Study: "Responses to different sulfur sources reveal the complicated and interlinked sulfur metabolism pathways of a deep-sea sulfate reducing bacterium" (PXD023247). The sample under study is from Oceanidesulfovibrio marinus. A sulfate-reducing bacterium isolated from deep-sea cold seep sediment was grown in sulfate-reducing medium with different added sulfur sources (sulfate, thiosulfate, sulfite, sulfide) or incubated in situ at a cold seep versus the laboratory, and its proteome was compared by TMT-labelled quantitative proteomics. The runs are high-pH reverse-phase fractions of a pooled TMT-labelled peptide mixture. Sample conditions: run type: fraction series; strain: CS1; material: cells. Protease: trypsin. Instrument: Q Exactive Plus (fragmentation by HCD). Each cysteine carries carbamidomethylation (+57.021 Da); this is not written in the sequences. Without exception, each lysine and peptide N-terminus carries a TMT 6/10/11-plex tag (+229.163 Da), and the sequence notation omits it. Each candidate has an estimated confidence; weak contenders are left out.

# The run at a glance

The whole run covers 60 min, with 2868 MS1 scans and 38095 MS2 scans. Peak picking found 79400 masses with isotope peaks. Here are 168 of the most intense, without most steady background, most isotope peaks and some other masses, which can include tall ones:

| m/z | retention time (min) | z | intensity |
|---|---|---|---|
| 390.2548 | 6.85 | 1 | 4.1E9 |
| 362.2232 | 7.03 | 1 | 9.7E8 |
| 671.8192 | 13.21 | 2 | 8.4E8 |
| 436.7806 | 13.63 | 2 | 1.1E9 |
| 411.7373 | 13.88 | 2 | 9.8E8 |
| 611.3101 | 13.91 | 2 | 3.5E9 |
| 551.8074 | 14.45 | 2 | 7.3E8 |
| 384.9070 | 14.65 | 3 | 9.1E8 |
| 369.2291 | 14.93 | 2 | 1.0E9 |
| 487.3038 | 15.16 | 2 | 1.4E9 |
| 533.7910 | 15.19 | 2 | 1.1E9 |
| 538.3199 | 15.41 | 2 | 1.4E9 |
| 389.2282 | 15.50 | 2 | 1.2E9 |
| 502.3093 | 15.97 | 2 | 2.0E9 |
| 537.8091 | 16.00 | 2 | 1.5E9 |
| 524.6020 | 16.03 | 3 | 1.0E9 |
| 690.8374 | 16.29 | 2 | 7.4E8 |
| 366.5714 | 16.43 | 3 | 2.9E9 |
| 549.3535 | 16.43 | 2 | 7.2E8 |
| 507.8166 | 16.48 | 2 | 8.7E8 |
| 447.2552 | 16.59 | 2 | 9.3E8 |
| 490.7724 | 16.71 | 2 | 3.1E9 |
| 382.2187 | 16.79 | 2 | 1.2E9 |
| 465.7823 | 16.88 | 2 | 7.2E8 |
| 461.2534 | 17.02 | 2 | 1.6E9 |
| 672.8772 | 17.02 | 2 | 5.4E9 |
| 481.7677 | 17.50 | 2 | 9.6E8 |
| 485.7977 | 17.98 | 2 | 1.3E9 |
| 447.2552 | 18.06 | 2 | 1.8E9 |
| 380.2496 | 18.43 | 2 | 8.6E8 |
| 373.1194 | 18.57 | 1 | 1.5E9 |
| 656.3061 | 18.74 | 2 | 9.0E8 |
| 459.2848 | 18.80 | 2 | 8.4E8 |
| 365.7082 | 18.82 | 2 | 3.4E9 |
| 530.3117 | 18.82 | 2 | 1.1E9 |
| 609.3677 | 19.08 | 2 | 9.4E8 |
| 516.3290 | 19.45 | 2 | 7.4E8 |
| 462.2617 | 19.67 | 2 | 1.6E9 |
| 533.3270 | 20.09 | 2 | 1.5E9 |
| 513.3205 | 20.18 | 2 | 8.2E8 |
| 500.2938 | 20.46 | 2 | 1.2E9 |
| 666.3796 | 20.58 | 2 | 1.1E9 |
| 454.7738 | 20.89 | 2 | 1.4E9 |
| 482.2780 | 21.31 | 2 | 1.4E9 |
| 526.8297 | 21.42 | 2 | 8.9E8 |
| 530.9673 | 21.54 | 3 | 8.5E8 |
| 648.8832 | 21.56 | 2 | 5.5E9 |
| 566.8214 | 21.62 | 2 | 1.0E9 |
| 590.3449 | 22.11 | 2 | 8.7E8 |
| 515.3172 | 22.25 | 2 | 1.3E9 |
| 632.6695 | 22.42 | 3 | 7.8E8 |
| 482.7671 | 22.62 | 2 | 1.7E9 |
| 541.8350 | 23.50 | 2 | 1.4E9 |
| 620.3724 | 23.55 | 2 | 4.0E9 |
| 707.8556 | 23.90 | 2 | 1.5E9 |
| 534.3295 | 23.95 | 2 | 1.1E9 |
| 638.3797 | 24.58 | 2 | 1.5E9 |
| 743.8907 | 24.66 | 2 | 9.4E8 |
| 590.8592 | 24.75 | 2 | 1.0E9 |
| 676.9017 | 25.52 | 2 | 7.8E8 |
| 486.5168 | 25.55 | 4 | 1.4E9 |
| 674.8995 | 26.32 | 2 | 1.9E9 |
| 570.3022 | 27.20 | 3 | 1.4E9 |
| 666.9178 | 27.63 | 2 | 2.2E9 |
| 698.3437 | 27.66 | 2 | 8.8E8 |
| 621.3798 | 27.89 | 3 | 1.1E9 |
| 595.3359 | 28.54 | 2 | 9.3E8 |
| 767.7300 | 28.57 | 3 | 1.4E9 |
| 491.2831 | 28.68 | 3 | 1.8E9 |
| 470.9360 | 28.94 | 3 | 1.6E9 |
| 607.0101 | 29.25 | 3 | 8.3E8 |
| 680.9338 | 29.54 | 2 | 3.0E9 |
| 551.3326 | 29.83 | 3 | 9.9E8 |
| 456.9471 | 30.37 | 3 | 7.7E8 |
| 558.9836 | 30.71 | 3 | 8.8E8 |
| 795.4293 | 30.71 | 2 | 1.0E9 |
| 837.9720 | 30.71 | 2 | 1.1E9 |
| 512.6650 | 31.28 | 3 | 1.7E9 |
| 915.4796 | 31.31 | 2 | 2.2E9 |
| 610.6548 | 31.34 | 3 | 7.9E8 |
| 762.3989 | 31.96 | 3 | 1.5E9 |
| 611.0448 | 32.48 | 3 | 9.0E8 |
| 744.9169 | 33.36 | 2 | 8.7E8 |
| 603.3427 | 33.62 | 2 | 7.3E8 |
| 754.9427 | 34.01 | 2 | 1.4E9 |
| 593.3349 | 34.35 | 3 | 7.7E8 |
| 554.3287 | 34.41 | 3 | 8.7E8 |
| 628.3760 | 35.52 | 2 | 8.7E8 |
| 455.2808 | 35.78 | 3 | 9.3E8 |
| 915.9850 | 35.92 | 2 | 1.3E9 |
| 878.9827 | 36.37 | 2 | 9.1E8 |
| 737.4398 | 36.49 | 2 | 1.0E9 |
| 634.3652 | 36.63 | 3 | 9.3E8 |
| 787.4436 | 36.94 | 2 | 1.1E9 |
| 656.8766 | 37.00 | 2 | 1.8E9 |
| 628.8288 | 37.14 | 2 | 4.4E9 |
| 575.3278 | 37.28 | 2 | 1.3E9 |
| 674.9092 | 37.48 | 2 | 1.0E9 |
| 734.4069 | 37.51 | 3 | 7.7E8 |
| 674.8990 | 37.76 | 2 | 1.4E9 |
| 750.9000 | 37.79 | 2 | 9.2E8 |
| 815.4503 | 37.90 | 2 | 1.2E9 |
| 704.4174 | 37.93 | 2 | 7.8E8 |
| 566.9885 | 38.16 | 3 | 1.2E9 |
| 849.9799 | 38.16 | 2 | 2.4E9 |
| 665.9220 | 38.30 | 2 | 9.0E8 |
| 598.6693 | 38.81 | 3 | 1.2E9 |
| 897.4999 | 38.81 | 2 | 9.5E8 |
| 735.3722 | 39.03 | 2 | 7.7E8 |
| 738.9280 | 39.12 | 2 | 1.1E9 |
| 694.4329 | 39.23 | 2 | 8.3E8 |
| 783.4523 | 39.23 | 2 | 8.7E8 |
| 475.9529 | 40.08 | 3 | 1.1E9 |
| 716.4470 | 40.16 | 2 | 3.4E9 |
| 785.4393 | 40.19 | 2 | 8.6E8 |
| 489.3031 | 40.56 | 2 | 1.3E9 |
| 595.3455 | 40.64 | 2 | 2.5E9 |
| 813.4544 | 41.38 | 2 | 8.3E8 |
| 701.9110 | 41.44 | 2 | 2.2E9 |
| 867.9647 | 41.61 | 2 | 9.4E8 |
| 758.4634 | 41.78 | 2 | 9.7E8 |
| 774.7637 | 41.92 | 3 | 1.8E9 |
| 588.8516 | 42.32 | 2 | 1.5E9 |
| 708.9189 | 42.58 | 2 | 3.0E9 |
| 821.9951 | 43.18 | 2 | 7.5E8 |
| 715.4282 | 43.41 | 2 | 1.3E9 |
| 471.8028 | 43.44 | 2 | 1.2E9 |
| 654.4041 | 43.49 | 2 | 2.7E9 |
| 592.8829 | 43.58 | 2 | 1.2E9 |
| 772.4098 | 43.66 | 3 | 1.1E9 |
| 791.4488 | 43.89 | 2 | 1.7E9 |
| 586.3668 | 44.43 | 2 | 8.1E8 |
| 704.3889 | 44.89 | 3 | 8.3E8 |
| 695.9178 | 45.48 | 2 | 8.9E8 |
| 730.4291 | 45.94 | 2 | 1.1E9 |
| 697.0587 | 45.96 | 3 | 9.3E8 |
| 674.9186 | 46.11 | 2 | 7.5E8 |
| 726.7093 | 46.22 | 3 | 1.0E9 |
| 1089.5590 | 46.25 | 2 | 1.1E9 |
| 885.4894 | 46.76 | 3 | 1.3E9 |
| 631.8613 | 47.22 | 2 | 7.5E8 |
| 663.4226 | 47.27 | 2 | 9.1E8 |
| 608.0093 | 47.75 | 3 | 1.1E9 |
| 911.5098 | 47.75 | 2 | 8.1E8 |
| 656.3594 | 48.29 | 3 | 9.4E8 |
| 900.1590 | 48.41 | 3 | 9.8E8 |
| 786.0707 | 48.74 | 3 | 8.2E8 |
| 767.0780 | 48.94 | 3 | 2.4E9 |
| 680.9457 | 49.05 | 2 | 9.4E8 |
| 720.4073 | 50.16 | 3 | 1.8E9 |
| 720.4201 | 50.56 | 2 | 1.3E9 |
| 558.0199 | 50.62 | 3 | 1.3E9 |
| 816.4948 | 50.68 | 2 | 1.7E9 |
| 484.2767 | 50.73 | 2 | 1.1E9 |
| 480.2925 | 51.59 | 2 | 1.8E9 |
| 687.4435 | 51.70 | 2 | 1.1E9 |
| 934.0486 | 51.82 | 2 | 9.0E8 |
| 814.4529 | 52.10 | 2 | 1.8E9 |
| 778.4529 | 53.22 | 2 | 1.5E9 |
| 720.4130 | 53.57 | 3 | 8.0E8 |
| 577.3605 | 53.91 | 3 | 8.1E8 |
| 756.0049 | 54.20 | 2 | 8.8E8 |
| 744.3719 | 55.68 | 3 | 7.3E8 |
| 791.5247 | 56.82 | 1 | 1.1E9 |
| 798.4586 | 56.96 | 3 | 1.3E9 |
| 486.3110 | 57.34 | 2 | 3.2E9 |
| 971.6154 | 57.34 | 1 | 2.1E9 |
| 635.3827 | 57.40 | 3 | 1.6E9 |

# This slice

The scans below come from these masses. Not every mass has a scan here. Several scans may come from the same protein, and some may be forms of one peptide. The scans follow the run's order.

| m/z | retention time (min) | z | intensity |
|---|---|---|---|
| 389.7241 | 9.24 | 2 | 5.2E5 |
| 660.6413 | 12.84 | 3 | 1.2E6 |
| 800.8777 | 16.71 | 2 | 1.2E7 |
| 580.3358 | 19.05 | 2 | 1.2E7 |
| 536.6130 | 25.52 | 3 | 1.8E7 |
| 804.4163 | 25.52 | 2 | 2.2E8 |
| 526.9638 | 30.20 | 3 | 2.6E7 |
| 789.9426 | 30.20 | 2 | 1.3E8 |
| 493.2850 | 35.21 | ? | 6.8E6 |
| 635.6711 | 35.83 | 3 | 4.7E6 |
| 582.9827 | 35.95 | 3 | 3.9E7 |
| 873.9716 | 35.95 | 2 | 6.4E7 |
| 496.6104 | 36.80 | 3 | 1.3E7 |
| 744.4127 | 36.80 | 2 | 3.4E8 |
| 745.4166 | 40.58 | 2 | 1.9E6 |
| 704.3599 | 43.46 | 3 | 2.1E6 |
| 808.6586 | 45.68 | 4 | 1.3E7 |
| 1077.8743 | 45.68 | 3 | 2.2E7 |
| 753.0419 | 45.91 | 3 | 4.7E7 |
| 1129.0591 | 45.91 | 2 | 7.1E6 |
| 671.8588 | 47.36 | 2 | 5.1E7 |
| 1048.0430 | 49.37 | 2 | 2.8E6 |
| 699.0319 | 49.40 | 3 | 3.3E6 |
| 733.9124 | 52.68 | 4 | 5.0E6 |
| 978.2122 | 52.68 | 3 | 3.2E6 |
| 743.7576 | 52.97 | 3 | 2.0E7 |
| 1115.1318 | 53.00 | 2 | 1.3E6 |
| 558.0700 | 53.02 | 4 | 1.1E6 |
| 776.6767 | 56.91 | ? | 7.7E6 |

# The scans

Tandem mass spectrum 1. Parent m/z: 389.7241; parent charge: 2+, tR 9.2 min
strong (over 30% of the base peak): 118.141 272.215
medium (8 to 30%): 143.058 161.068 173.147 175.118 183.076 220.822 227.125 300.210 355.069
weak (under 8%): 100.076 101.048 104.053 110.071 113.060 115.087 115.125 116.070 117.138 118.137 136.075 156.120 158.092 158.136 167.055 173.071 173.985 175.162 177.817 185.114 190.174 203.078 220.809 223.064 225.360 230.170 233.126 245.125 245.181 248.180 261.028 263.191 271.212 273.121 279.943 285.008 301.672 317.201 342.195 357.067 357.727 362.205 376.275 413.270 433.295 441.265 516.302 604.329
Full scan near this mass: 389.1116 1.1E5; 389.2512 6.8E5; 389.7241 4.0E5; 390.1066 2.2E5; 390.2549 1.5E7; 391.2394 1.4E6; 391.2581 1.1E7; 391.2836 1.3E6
Interpreted peaks: -
Proposed peptide: no confident match

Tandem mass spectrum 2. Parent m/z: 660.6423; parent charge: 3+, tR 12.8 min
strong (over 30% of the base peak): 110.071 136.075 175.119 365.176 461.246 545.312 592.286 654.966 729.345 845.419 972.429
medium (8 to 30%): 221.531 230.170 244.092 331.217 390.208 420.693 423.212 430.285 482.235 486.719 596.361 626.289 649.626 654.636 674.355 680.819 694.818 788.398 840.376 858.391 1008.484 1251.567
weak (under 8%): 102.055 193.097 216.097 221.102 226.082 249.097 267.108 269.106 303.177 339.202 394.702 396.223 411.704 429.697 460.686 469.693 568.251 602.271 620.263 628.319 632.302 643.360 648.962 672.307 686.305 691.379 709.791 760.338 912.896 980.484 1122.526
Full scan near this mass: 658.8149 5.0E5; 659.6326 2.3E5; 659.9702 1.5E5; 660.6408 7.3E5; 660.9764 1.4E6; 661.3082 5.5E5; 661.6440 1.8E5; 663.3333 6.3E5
Interpreted peaks: imm(E) (102.06), imm(H) (110.07), imm(Y) (136.08), y1+ (175.12), int. SQ (216.10), int. EN-H2O (226.08), tag ion (230.17), int. EN (244.09), int. EH-H2O (249.10), int. EH (267.11), int. HM (269.11), y2+ (303.18), b1+ (331.22), y6++ (365.18), y3+ (390.21), y7-H2O++ (420.69), y7++ (429.70), b2+ (430.29), y4+ (461.25), y8++ (486.72), b3+ (545.31), y9++ (568.25), y5+ (592.29), precursor-H2O+++ (654.64), precursor-NH3+++ (654.97), b4+ (674.36), b10-NH3++ (686.31), b10++ (694.82), y12-NH3++ (709.79), y6+ (729.35), b11++ (760.34), b5+ (788.40), y7-H2O+ (840.38), b6+ (845.42), y7+ (858.39), y8+ (972.43), a7+ (980.48), b7+ (1008.48), b8+ (1122.53), b9+ (1251.57)
Proposed peptide: TVDENGYNEHMASQR [secure]

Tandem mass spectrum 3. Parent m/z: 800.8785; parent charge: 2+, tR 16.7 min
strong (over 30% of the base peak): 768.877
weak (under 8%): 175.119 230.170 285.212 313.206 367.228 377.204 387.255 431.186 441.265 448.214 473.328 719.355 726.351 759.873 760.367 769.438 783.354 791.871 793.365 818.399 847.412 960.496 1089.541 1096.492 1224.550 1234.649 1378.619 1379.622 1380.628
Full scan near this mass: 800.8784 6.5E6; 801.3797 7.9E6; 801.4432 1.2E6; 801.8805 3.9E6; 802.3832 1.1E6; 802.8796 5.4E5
Interpreted peaks: y1+ (175.12), tag ion (230.17), b1+ (377.20), y4-NH3+ (431.19), b2-CH4SO+ (441.27), y4+ (448.21), b4-CH4SO+ (719.36), precursor-CH4SO++ (768.88), b4+ (783.35), precursor-H2O++ (791.87), y7+ (818.40), b5-CH4SO+ (847.41), b6-CH4SO+ (960.50), b7-CH4SO+ (1089.54), y9+ (1096.49), y10+ (1224.55)
Proposed peptide: M(ox)QYDQLESGER [secure]

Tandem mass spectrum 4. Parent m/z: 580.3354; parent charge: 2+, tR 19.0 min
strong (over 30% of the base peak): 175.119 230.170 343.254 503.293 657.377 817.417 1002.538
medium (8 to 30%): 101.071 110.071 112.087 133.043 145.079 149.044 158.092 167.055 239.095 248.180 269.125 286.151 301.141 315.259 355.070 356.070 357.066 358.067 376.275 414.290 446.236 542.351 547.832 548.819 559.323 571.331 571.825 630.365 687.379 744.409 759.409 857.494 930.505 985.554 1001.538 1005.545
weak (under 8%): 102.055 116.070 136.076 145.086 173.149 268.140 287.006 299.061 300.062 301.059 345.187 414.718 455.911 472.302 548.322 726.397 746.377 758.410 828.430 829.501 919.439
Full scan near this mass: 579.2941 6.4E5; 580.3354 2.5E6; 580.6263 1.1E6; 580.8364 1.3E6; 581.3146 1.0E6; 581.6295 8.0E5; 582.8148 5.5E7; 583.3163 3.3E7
Interpreted peaks: imm(Q) (101.07), imm(R-NH3) (112.09), y1-NH3+ (158.09), y1+ (175.12), tag ion (230.17), y2-NH3+ (286.15), a1+ (315.26), b1+ (343.25), b2+ (414.29), y4+ (503.29), b3+ (542.35), precursor-H2O++ (571.33), precursor-NH3++ (571.83), b4+ (657.38), b5-H2O+ (726.40), b5+ (744.41), y6+ (746.38), y7+ (817.42), a6+ (829.50), b6+ (857.49), b7+ (985.55)
Proposed peptide: LAQDSLQR [secure]

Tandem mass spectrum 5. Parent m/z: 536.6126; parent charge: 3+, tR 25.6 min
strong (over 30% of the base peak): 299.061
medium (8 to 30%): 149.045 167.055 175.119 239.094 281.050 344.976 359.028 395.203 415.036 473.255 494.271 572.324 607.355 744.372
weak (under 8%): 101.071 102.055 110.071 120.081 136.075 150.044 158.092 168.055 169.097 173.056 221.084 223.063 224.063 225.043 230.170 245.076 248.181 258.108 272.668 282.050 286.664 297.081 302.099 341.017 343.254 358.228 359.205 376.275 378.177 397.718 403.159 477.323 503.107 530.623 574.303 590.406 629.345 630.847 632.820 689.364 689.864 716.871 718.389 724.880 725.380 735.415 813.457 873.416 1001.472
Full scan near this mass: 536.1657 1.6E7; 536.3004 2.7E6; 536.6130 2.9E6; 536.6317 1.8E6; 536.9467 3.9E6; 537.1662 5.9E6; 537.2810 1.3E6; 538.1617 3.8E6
Interpreted peaks: imm(Q) (101.07), imm(E) (102.06), imm(Y) (136.08), y1-NH3+ (158.09), y1+ (175.12), tag ion (230.17), int. GDE (302.10), b1+ (358.23), y3-NH3+ (378.18), y3+ (395.20), b2+ (473.26), y4+ (494.27), b3+ (572.32), y5+ (607.36), b4+ (629.35), y6-NH3+ (718.39), y6+ (735.42), b5+ (744.37), b6+ (873.42), b7+ (1001.47)
Proposed peptide: QDVGDEQLVGYR [secure]

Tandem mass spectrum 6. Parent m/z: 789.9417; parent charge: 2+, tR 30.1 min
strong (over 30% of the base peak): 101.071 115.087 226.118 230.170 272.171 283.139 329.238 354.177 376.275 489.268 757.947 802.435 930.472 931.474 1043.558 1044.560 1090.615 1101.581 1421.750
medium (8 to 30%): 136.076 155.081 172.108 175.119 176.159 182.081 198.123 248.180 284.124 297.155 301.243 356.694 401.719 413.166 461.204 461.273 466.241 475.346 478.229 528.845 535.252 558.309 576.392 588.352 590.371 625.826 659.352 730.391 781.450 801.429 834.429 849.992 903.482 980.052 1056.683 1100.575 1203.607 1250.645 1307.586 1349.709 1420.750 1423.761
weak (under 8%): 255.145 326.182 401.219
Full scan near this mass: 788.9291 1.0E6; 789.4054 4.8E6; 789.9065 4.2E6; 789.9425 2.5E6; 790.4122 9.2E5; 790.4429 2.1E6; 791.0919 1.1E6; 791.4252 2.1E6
Interpreted peaks: tag ion (230.17), a1+ (301.24), b1+ (329.24), y1+ (376.28), a2+ (461.27), y2+ (475.35), b2+ (489.27), y3+ (576.39), y9++ (625.83), y8+ (1090.62), b9+ (1203.61), y9+ (1250.65)
Proposed peptide: VCPSGCITVK [secure]

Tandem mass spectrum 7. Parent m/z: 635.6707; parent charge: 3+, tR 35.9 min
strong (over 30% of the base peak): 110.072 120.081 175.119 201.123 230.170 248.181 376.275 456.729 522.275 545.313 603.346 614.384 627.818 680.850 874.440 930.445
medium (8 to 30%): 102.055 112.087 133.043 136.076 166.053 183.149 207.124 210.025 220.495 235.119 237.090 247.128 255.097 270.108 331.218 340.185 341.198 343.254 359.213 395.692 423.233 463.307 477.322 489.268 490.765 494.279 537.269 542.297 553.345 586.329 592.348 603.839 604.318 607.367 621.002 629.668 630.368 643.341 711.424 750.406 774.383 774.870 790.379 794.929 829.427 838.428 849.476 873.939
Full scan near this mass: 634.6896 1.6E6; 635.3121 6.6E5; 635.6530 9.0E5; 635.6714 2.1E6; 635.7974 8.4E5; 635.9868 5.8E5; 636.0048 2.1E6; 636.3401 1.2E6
Interpreted peaks: -
Proposed peptide: unassigned

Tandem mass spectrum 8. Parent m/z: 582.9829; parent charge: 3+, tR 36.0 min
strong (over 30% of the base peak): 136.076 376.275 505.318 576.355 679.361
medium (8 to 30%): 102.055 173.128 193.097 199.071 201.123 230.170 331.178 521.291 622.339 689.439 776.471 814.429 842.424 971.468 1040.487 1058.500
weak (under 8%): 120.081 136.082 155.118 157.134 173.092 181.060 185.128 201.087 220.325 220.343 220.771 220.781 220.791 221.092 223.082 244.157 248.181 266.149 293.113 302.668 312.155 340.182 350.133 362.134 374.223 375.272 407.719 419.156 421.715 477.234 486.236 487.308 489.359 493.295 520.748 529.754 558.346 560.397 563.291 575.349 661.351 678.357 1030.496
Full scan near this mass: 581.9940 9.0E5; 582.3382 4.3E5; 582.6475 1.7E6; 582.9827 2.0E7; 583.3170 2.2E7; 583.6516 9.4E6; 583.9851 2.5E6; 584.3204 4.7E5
Interpreted peaks: imm(E) (102.06), imm(F) (120.08), imm(Y) (136.08), int. LA-CO (157.13), int. AE-CO (173.09), int. SL-CO (173.13), int. LA (185.13), int. GY-CO (193.10), int. AE (201.09), int. SL (201.12), int. GY (221.09), tag ion (230.17), y2-H2O++ (244.16), int. YE (293.11), int. GYE (350.13), b2+ (374.22), y1+ (376.28), y2-H2O+ (487.31), a3+ (493.30), y2+ (505.32), b3+ (521.29), y3-H2O+ (558.35), y3+ (576.36), b4+ (622.34), b5-H2O+ (661.35), y10-H2O++ (678.36), b5+ (679.36), y4+ (689.44), y5+ (776.47), a6+ (814.43), b6+ (842.42), b7+ (971.47), b8-H2O+ (1040.49), b8+ (1058.50)
Proposed peptide: SGFTGYESLAEK [secure]

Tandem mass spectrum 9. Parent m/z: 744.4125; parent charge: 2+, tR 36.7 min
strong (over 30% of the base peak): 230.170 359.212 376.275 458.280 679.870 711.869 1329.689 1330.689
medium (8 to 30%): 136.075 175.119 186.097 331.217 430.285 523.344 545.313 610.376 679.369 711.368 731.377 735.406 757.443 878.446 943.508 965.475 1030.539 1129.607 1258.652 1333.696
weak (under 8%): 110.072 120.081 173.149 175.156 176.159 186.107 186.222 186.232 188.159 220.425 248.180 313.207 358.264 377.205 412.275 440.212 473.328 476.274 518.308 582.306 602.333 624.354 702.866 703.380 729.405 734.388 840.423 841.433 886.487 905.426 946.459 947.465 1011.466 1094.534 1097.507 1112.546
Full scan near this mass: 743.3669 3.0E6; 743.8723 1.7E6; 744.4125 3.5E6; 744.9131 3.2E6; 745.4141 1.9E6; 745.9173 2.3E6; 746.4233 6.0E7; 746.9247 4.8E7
Interpreted peaks: imm(F) (120.08), tag ion (230.17), a1+ (331.22), y1-H2O+ (358.26), b1+ (359.21), y1+ (376.28), a2+ (430.29), b2+ (458.28), y2+ (523.34), b3+ (545.31), b4+ (602.33), y3+ (610.38), a5+ (703.38), b5+ (731.38), precursor-H2O++ (735.41), y4+ (757.44), b6+ (878.45), y5+ (886.49), y6+ (943.51), b7-H2O+ (947.47), b7+ (965.48), y7+ (1030.54), b8-H2O+ (1094.53), b8+ (1112.55), y8+ (1129.61)
Proposed peptide: EVSGEFSFK [secure]

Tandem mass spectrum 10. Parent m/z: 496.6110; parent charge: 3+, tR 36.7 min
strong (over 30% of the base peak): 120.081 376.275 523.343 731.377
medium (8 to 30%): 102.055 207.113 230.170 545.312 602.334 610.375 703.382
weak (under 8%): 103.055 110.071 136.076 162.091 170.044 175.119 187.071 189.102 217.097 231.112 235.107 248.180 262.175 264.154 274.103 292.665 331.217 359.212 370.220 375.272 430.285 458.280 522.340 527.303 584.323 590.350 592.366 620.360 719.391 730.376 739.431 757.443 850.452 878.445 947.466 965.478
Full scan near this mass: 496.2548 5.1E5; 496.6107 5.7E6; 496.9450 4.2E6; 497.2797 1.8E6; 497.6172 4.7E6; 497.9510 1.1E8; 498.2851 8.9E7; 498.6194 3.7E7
Same neutral mass as scan 9, in a different charge state and at about the same time. The peaks in common include scan 9's b4+, b5+, b6+, b7+, y1+, y2+, y3+ and y4+.
Interpreted peaks: imm(E) (102.06), imm(F) (120.08), int. GE (187.07), int. FS-CO (207.11), int. FS-H2O (217.10), tag ion (230.17), int. FS (235.11), y2++ (262.18), int. SGE (274.10), a1+ (331.22), b1+ (359.21), y4-H2O++ (370.22), y1+ (376.28), a2+ (430.29), b2+ (458.28), y2+ (523.34), b3-H2O+ (527.30), b3+ (545.31), b4-H2O+ (584.32), y3-H2O+ (592.37), b4+ (602.33), y3+ (610.38), a5+ (703.38), b5+ (731.38), y4-H2O+ (739.43), y4+ (757.44), a6+ (850.45), b6+ (878.45), b7-H2O+ (947.47), b7+ (965.48)
Proposed peptide: EVSGEFSFK [secure]

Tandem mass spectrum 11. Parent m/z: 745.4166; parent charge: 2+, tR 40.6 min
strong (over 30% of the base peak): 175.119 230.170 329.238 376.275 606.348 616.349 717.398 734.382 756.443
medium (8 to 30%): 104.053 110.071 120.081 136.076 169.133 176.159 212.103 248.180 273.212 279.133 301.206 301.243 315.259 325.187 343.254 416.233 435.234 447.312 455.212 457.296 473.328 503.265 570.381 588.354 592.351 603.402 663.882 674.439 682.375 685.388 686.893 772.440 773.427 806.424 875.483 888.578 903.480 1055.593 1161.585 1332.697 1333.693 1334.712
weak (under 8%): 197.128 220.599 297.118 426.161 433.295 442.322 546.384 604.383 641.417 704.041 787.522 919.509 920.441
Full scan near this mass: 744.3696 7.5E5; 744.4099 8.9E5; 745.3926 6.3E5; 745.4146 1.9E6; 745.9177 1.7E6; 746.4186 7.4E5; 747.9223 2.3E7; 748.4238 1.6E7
Interpreted peaks: imm(Y) (136.08), tag ion (230.17), y2+ (279.13), a1+ (301.24), b1+ (329.24), y3+ (435.23), b2+ (457.30), b3+ (570.38), b9++ (606.35), b4+ (641.42), y6+ (734.38), b5+ (756.44), y8+ (920.44), b8+ (1055.59), y10+ (1161.59)
Proposed peptide: VQLADLADRPY [secure]

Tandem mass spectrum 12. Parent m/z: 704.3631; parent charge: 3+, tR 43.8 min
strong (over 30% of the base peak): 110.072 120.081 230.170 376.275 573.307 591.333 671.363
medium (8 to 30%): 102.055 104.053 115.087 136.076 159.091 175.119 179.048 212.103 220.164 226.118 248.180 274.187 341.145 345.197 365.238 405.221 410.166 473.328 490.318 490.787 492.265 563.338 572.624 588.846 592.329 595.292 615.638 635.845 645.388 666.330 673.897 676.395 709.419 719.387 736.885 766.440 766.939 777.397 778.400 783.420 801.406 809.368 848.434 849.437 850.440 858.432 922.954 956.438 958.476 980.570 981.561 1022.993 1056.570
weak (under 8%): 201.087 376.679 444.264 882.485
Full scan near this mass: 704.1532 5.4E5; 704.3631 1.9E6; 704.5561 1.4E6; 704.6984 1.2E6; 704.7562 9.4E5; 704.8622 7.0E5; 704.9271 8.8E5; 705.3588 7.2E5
Interpreted peaks: imm(E) (102.06), imm(M) (104.05), imm(F) (120.08), y1+ (175.12), tag ion (230.17), y2+ (274.19), y12-H2O++ (671.36), b5+ (809.37), b6+ (956.44), y9+ (1056.57)
Proposed peptide: LM(ox)DM(ox)GFVPNTEIEVVR [probable]

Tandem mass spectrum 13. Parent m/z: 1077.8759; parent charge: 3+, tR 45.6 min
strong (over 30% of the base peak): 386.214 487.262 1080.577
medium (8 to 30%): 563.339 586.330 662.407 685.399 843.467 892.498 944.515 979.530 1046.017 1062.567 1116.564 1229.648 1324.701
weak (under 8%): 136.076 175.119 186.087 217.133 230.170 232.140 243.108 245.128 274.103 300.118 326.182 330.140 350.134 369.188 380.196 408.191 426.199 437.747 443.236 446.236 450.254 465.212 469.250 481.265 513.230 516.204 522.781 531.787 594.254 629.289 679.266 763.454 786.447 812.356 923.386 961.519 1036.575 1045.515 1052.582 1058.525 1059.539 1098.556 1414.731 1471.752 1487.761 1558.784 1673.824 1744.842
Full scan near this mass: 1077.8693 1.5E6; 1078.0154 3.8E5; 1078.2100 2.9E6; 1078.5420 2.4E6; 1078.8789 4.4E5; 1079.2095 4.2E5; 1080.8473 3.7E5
Interpreted peaks: imm(Y) (136.08), y1+ (175.12), int. GQ (186.09), int. PF-CO (217.13), tag ion (230.17), y2+ (232.14), int. GGQ (243.11), int. PF (245.13), int. GES (274.10), int. SGGQ (330.14), int. YGE (350.13), y4-NH3+ (369.19), y4+ (386.21), int. PFY (408.19), b2+ (450.25), int. PFYG (465.21), y5-H2O+ (469.25), y5+ (487.26), b3+ (563.34), y6+ (586.33), int. PFYGE (594.25), b4+ (662.41), y7+ (685.40), b5+ (763.45), y8+ (786.45), y9+ (843.47), b6+ (892.50), y10+ (944.52), b7-H2O+ (961.52), b7+ (979.53), a8+ (1052.58), y11+ (1059.54), b8-H2O+ (1062.57), b8+ (1080.58), y12-H2O+ (1098.56), y12+ (1116.56), y13+ (1229.65), b10+ (1324.70), y15+ (1414.73), y16+ (1471.75), b11+ (1487.76), y17+ (1558.78), b13+ (1673.82), y19+ (1744.84)
Proposed peptide: GYLVTESTPFYGESGGQLGDTGTVVTPGGR [secure]

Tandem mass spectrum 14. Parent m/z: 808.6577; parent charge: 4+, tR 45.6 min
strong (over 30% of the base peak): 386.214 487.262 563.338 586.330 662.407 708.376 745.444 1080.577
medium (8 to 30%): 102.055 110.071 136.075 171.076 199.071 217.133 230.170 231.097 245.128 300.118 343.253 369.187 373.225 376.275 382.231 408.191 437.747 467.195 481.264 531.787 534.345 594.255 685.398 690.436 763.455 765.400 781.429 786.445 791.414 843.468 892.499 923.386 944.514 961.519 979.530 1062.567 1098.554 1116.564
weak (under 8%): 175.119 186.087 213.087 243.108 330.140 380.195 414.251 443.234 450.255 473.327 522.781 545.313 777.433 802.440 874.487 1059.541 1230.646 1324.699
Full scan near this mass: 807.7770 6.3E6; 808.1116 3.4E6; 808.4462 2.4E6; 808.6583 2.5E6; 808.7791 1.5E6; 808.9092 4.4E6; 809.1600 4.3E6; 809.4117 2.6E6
Same neutral mass as scan 13, at another charge and at about the same time. The peaks in common include scan 13's y5+, y6+, y7+, y8+, y9+, y10+, y11+ and y12+.
Interpreted peaks: imm(E) (102.06), imm(Y) (136.08), y1+ (175.12), int. GQ (186.09), int. TE-H2O (213.09), int. PF-CO (217.13), tag ion (230.17), int. TE (231.10), int. GGQ (243.11), int. PF (245.13), int. SGGQ (330.14), y4-NH3+ (369.19), y4+ (386.21), int. PFY (408.19), b2+ (450.26), y5+ (487.26), b3+ (563.34), y6+ (586.33), int. PFYGE (594.26), b4+ (662.41), y7+ (685.40), b5-H2O+ (745.44), b5+ (763.46), y8+ (786.45), y9+ (843.47), b6-H2O+ (874.49), b6+ (892.50), y10+ (944.51), b7-H2O+ (961.52), b7+ (979.53), y11+ (1059.54), b8-H2O+ (1062.57), b8+ (1080.58), y12-H2O+ (1098.55), y12+ (1116.56), b10+ (1324.70)
Proposed peptide: GYLVTESTPFYGESGGQLGDTGTVVTPGGR [secure]

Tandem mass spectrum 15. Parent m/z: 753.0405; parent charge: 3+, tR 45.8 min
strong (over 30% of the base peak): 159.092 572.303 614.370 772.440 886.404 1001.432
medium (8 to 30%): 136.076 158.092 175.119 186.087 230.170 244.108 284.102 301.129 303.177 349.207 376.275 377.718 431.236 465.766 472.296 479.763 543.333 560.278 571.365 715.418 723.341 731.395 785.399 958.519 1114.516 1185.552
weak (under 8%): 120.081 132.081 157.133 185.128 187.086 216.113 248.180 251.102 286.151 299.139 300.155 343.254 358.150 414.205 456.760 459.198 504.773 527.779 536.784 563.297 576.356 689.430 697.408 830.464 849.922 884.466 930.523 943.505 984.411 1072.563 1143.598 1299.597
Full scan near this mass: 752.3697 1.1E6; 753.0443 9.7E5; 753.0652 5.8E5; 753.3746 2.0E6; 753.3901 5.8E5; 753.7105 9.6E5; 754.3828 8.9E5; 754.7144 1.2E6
Interpreted peaks: imm(Y) (136.08), int. AL-CO (157.13), y1-NH3+ (158.09), imm(W) (159.09), y1+ (175.12), int. AL (185.13), int. NA (186.09), int. GW-CO (216.11), tag ion (230.17), int. GW (244.11), y2-NH3+ (286.15), int. ALD (300.16), int. WN (301.13), y2+ (303.18), b1+ (343.25), int. GWN (358.15), y3-NH3+ (414.21), y3+ (431.24), int. TGWN (459.20), b2+ (472.30), b3+ (543.33), y4+ (560.28), b4+ (614.37), b5-H2O+ (697.41), b5+ (715.42), y5+ (723.34), b6+ (772.44), y6+ (886.40), a7+ (930.52), b7+ (958.52), y7-NH3+ (984.41), y7+ (1001.43), b8+ (1072.56), y8+ (1114.52), b9+ (1143.60), y9+ (1185.55), y10+ (1299.60)
Proposed peptide: IEAATGWNALDYYEQQR [secure]

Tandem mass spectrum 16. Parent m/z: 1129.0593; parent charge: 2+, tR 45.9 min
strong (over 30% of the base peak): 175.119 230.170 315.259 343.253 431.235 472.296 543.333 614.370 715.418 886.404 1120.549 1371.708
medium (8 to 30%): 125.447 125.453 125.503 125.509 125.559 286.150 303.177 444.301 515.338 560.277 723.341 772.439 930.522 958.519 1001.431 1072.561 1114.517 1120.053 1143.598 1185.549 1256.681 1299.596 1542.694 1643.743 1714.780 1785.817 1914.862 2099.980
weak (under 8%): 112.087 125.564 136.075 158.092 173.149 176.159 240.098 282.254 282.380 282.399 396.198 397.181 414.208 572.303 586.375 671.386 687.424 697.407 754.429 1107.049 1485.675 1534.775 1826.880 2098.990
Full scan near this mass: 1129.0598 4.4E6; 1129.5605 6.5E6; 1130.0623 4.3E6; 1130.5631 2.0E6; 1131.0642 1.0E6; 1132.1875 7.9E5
The same neutral mass as scan 15, in a different charge state and at about the same time. Recurring here: that scan's y3+, y4+, y5+, y6+, y7+, y8+, y9+ and y10+.
Interpreted peaks: imm(R-NH3) (112.09), imm(Y) (136.08), y1-NH3+ (158.09), y1+ (175.12), tag ion (230.17), y2-NH3+ (286.15), y2+ (303.18), a1+ (315.26), b1+ (343.25), y3-NH3+ (414.21), y3+ (431.24), a2+ (444.30), b2+ (472.30), a3+ (515.34), b3+ (543.33), y4+ (560.28), a4+ (586.38), b4+ (614.37), a5+ (687.42), b5-H2O+ (697.41), b5+ (715.42), y5+ (723.34), b6-H2O+ (754.43), b6+ (772.44), y6+ (886.40), a7+ (930.52), b7+ (958.52), y7+ (1001.43), b8+ (1072.56), y8+ (1114.52), precursor-H2O++ (1120.05), precursor-NH3++ (1120.55), b9+ (1143.60), y9+ (1185.55), b10+ (1256.68), y10+ (1299.60), b11+ (1371.71), y11+ (1485.68), b12+ (1534.78), y12+ (1542.69), y13+ (1643.74), y14+ (1714.78), y15+ (1785.82), b14+ (1826.88), y16+ (1914.86)
Proposed peptide: IEAATGWNALDYYEQQR [secure]

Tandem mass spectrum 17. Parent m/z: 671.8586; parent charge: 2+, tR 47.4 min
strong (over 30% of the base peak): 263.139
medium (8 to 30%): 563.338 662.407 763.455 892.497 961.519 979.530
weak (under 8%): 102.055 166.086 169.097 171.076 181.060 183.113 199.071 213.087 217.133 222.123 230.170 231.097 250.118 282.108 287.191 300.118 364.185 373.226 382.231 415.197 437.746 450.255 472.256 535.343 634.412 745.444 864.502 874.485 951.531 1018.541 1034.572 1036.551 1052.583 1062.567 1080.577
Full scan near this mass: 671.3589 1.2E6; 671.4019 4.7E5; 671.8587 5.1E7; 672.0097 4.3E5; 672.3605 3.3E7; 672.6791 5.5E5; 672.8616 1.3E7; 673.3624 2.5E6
Against scan 14, this peptide measures about 1888.90 Da lighter. The peaks in common include scan 14's b2+, b3+, b4+, b5+, b6+, b7+ and b8+.
Interpreted peaks: imm(E) (102.06), y1+ (166.09), int. TE-H2O (213.09), tag ion (230.17), int. TE (231.10), y2+ (263.14), b1+ (287.19), y3+ (364.19), b2+ (450.26), a3+ (535.34), b3+ (563.34), a4+ (634.41), b4+ (662.41), b5-H2O+ (745.44), b5+ (763.46), a6+ (864.50), b6-H2O+ (874.49), b6+ (892.50), a7+ (951.53), b7-H2O+ (961.52), b7+ (979.53), a8+ (1052.58), b8-H2O+ (1062.57), b8+ (1080.58)
Proposed peptide: GYLVTESTPF [secure]

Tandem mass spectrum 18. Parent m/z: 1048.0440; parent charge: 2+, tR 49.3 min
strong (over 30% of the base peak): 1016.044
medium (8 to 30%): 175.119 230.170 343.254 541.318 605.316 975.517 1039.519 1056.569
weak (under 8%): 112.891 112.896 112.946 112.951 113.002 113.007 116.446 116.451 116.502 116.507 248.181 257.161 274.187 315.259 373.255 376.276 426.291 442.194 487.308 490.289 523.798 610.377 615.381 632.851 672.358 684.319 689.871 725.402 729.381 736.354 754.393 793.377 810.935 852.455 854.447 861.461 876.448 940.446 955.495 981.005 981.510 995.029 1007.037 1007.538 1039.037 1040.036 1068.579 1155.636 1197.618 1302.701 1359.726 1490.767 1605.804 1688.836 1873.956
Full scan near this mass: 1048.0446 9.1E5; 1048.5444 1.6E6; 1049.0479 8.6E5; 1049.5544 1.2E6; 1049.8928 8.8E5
Relative to scan 12, the neutral mass is about 15.99 Da lighter. Shared peaks include scan 12's y1+, y2+ and y9+. Shifted by that mass: that scan's b5+ to 793.38, b6+ to 940.45.
Interpreted peaks: y1+ (175.12), tag ion (230.17), y2-NH3+ (257.16), y2+ (274.19), a1+ (315.26), b1+ (343.25), y3+ (373.26), b2-CH4SO+ (426.29), int. PNTE (442.19), b2+ (490.29), b3-CH4SO+ (541.32), b3+ (605.32), y5+ (615.38), b4-CH4SO+ (672.36), int. PNTEIE (684.32), b5-CH4SO+ (729.38), b4+ (736.35), b5+ (793.38), b6-CH4SO+ (876.45), b6+ (940.45), b7-CH4SO+ (975.52), precursor-CH4SO++ (1016.04), precursor-H2O++ (1039.04), b7+ (1039.52), y9+ (1056.57), y10+ (1155.64), y11+ (1302.70), y12+ (1359.73), y13+ (1490.77), y14+ (1605.80), y15-CH4SO+ (1688.84)
Proposed peptide: LM(ox)DMGFVPNTEIEVVR [secure]

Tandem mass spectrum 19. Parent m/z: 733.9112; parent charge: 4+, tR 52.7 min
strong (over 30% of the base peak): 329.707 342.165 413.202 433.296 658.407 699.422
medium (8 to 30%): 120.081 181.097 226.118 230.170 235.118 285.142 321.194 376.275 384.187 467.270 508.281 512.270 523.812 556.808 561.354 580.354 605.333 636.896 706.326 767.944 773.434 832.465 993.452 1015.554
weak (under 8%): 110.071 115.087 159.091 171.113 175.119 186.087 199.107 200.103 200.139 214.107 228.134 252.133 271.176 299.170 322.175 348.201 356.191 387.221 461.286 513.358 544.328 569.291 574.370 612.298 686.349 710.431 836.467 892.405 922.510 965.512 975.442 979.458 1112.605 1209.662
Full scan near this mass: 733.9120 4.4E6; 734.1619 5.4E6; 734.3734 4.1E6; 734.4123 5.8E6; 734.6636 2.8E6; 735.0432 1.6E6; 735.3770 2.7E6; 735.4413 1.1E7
Interpreted peaks: imm(H) (110.07), imm(F) (120.08), int. VA (171.11), int. PT-H2O (181.10), int. AN (186.09), int. PT (199.11), int. NI-CO (200.14), int. PQ (226.12), int. NI (228.13), tag ion (230.17), int. PH (235.12), int. ANI (299.17), y4-NH3++ (321.19), y4++ (329.71), int. PHI (348.20), y1+ (376.28), int. PTAN (384.19), y5++ (387.22), y2+ (433.30), int. PHIL (461.29), b7++ (467.27), b3+ (513.36), b8++ (523.81), y3-NH3+ (544.33), y3+ (561.35), int. PHILI (574.37), b9++ (580.35), int. PTANID (612.30), b10++ (636.90), y4+ (658.41), b5+ (699.42), b11++ (710.43), b12++ (767.94), y5+ (773.43), b13++ (832.47), b15-H2O++ (922.51)
Proposed peptide: ALVADPHILIFDEPTANIDPQGK [secure]
Likely also present: SEEMWTPPPPVLEFSAR [z=3] - y1+ (175.12), b4+ (706.33), b5+ (892.41), b6+ (993.45), y9+ (1015.55), y10+ (1112.61), y11+ (1209.66)

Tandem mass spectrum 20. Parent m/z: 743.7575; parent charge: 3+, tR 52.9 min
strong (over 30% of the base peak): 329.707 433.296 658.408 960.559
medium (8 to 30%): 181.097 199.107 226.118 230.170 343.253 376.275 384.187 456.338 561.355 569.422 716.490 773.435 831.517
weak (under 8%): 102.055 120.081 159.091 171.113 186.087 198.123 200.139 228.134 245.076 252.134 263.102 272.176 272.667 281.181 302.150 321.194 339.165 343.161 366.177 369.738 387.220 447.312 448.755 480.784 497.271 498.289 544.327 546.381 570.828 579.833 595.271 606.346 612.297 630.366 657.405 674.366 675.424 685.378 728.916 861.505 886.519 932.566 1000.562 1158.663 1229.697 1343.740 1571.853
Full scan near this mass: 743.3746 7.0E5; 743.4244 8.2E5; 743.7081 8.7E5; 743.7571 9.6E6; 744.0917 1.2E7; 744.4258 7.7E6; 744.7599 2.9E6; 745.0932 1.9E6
Compared with scan 19, the neutral mass is about 703.37 Da lighter. The peaks in common include scan 19's y1+, y2+, y3+, y4+, y4++, y5+ and y5++.
Interpreted peaks: imm(E) (102.06), imm(F) (120.08), int. PT-CO (171.11), int. PT-H2O (181.10), int. AN (186.09), int. PQ-CO (198.12), int. PT (199.11), int. NI-CO (200.14), int. PQ (226.12), int. NI (228.13), tag ion (230.17), int. DE (245.08), int. FD (263.10), y3-NH3++ (272.67), y3++ (281.18), y4-NH3++ (321.19), y4++ (329.71), int. NID (343.16), b1+ (343.25), y1+ (376.28), int. PTAN (384.19), y5++ (387.22), y2+ (433.30), b2+ (456.34), int. PTANI (497.27), y3-NH3+ (544.33), y3+ (561.36), b3+ (569.42), int. PTANID (612.30), y4+ (658.41), b4+ (716.49), y5+ (773.44), b5+ (831.52), y6+ (886.52), a6+ (932.57), b6+ (960.56), y7+ (1000.56), b8+ (1158.66), b9+ (1229.70), b10+ (1343.74), b12+ (1571.85)
Proposed peptide: ILIFDEPTANIDPQGK [secure]

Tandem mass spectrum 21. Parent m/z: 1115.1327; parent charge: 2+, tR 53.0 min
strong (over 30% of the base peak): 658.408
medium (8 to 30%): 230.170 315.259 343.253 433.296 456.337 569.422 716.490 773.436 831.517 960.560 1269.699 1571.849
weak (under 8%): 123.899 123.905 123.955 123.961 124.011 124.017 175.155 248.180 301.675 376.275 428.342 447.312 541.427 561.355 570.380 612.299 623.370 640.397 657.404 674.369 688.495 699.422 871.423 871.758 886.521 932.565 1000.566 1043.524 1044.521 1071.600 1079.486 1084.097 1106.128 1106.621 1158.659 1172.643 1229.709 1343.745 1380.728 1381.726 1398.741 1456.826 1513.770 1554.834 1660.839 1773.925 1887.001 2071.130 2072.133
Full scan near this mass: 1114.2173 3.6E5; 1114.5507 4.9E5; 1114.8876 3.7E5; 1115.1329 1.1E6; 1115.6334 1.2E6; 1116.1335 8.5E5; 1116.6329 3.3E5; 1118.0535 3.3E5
The same neutral mass as scan 20, in a different charge state and at about the same time. Recurring here: that scan's b12+, y1+, y2+, y3+, y4+, y5+, y6+ and y7+.
Interpreted peaks: tag ion (230.17), a1+ (315.26), b1+ (343.25), y1+ (376.28), a2+ (428.34), y2+ (433.30), b2+ (456.34), a3+ (541.43), y3+ (561.36), b3+ (569.42), int. PTANID (612.30), y4-H2O+ (640.40), y4+ (658.41), a4+ (688.50), b4+ (716.49), y5+ (773.44), b5+ (831.52), y6+ (886.52), a6+ (932.57), b6+ (960.56), y7+ (1000.57), y8+ (1071.60), precursor-H2O++ (1106.13), precursor-NH3++ (1106.62), b8+ (1158.66), y9+ (1172.64), y10+ (1269.70), b10+ (1343.75), y11-H2O+ (1380.73), y11-NH3+ (1381.73), y11+ (1398.74), b11+ (1456.83), y12+ (1513.77), b12-NH3+ (1554.83), b12+ (1571.85), y13+ (1660.84), y14+ (1773.93), y15+ (1887.00)
Proposed peptide: ILIFDEPTANIDPQGK [secure]

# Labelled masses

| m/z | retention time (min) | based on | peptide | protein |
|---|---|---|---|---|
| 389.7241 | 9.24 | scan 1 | unassigned | - |
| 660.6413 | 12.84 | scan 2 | TVDENGYNEHMASQR | alaS |
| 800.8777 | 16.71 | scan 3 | M(ox)QYDQLESGER | alaS |
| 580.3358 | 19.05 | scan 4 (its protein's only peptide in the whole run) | LAQDSLQR | Uncharacterized protein (A0A6P1ZLT5) (rests on one peptide) |
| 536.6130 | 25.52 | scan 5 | QDVGDEQLVGYR | 4Fe-4S dicluster domain-containing protein (A0A6P1ZMU3) |
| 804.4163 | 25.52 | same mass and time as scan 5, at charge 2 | QDVGDEQLVGYR | 4Fe-4S dicluster domain-containing protein (A0A6P1ZMU3) |
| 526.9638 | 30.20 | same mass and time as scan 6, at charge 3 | VCPSGCITVK | 4Fe-4S dicluster domain-containing protein (A0A6P1ZMU3) |
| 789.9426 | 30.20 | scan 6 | VCPSGCITVK | 4Fe-4S dicluster domain-containing protein (A0A6P1ZMU3) |
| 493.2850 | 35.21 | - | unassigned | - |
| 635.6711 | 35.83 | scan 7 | unassigned | - |
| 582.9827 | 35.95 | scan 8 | SGFTGYESLAEK | alaS |
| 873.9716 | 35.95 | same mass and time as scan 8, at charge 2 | SGFTGYESLAEK | alaS |
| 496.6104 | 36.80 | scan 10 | EVSGEFSFK | alaS |
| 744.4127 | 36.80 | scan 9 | EVSGEFSFK | alaS |
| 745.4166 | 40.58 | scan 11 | VQLADLADRPY | Metal ABC transporter ATP-binding protein (A0A6P1ZFS0) |
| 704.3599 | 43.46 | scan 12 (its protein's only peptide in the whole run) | LM(ox)DM(ox)GFVPNTEIEVVR | Ferrous iron transport protein A (A0ABX6NLQ5) (rests on one peptide) |
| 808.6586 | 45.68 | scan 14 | GYLVTESTPFYGESGGQLGDTGTVVTPGGR | alaS |
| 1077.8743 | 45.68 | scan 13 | GYLVTESTPFYGESGGQLGDTGTVVTPGGR | alaS |
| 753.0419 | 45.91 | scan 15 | IEAATGWNALDYYEQQR | alaS |
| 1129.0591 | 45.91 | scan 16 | IEAATGWNALDYYEQQR | alaS |
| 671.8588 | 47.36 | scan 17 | GYLVTESTPF | alaS |
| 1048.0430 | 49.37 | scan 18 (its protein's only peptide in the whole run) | LM(ox)DMGFVPNTEIEVVR | Ferrous iron transport protein A (A0ABX6NLQ5) (rests on one peptide) |
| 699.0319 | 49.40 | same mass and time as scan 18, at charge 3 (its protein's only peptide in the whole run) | LM(ox)DMGFVPNTEIEVVR | Ferrous iron transport protein A (A0ABX6NLQ5) (rests on one peptide) |
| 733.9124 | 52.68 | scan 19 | ALVADPHILIFDEPTANIDPQGK | Metal ABC transporter ATP-binding protein (A0A6P1ZFS0) |
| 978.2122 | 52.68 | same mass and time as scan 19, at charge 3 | ALVADPHILIFDEPTANIDPQGK | Metal ABC transporter ATP-binding protein (A0A6P1ZFS0) |
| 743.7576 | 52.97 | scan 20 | ILIFDEPTANIDPQGK | Metal ABC transporter ATP-binding protein (A0A6P1ZFS0) |
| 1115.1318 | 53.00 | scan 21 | ILIFDEPTANIDPQGK | Metal ABC transporter ATP-binding protein (A0A6P1ZFS0) |
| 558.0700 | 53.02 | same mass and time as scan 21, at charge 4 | ILIFDEPTANIDPQGK | Metal ABC transporter ATP-binding protein (A0A6P1ZFS0) |
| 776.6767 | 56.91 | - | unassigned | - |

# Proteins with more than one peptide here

- Scans 2, 3, 8, 9, 10, 13, 14, 15, 16 and 17: 7 peptides of Alanine--tRNA ligase (alaS, A0ABX6NMT4). These scans cover residues 210-220, 390-398, 420-434, 463-474, 497-526 and 704-720 of its 885 residues.
- Scans 5 and 6: 2 peptides of 4Fe-4S dicluster domain-containing protein (DQK91_03465, A0A6P1ZMU3). These scans cover residues 55-66 and 92-101 of its 198 residues.
- Scans 11, 19, 20 and 21: 3 peptides of Metal ABC transporter ATP-binding protein (DQK91_17455, A0A6P1ZFS0). These scans cover residues 125-135 and 151-173 of its 271 residues.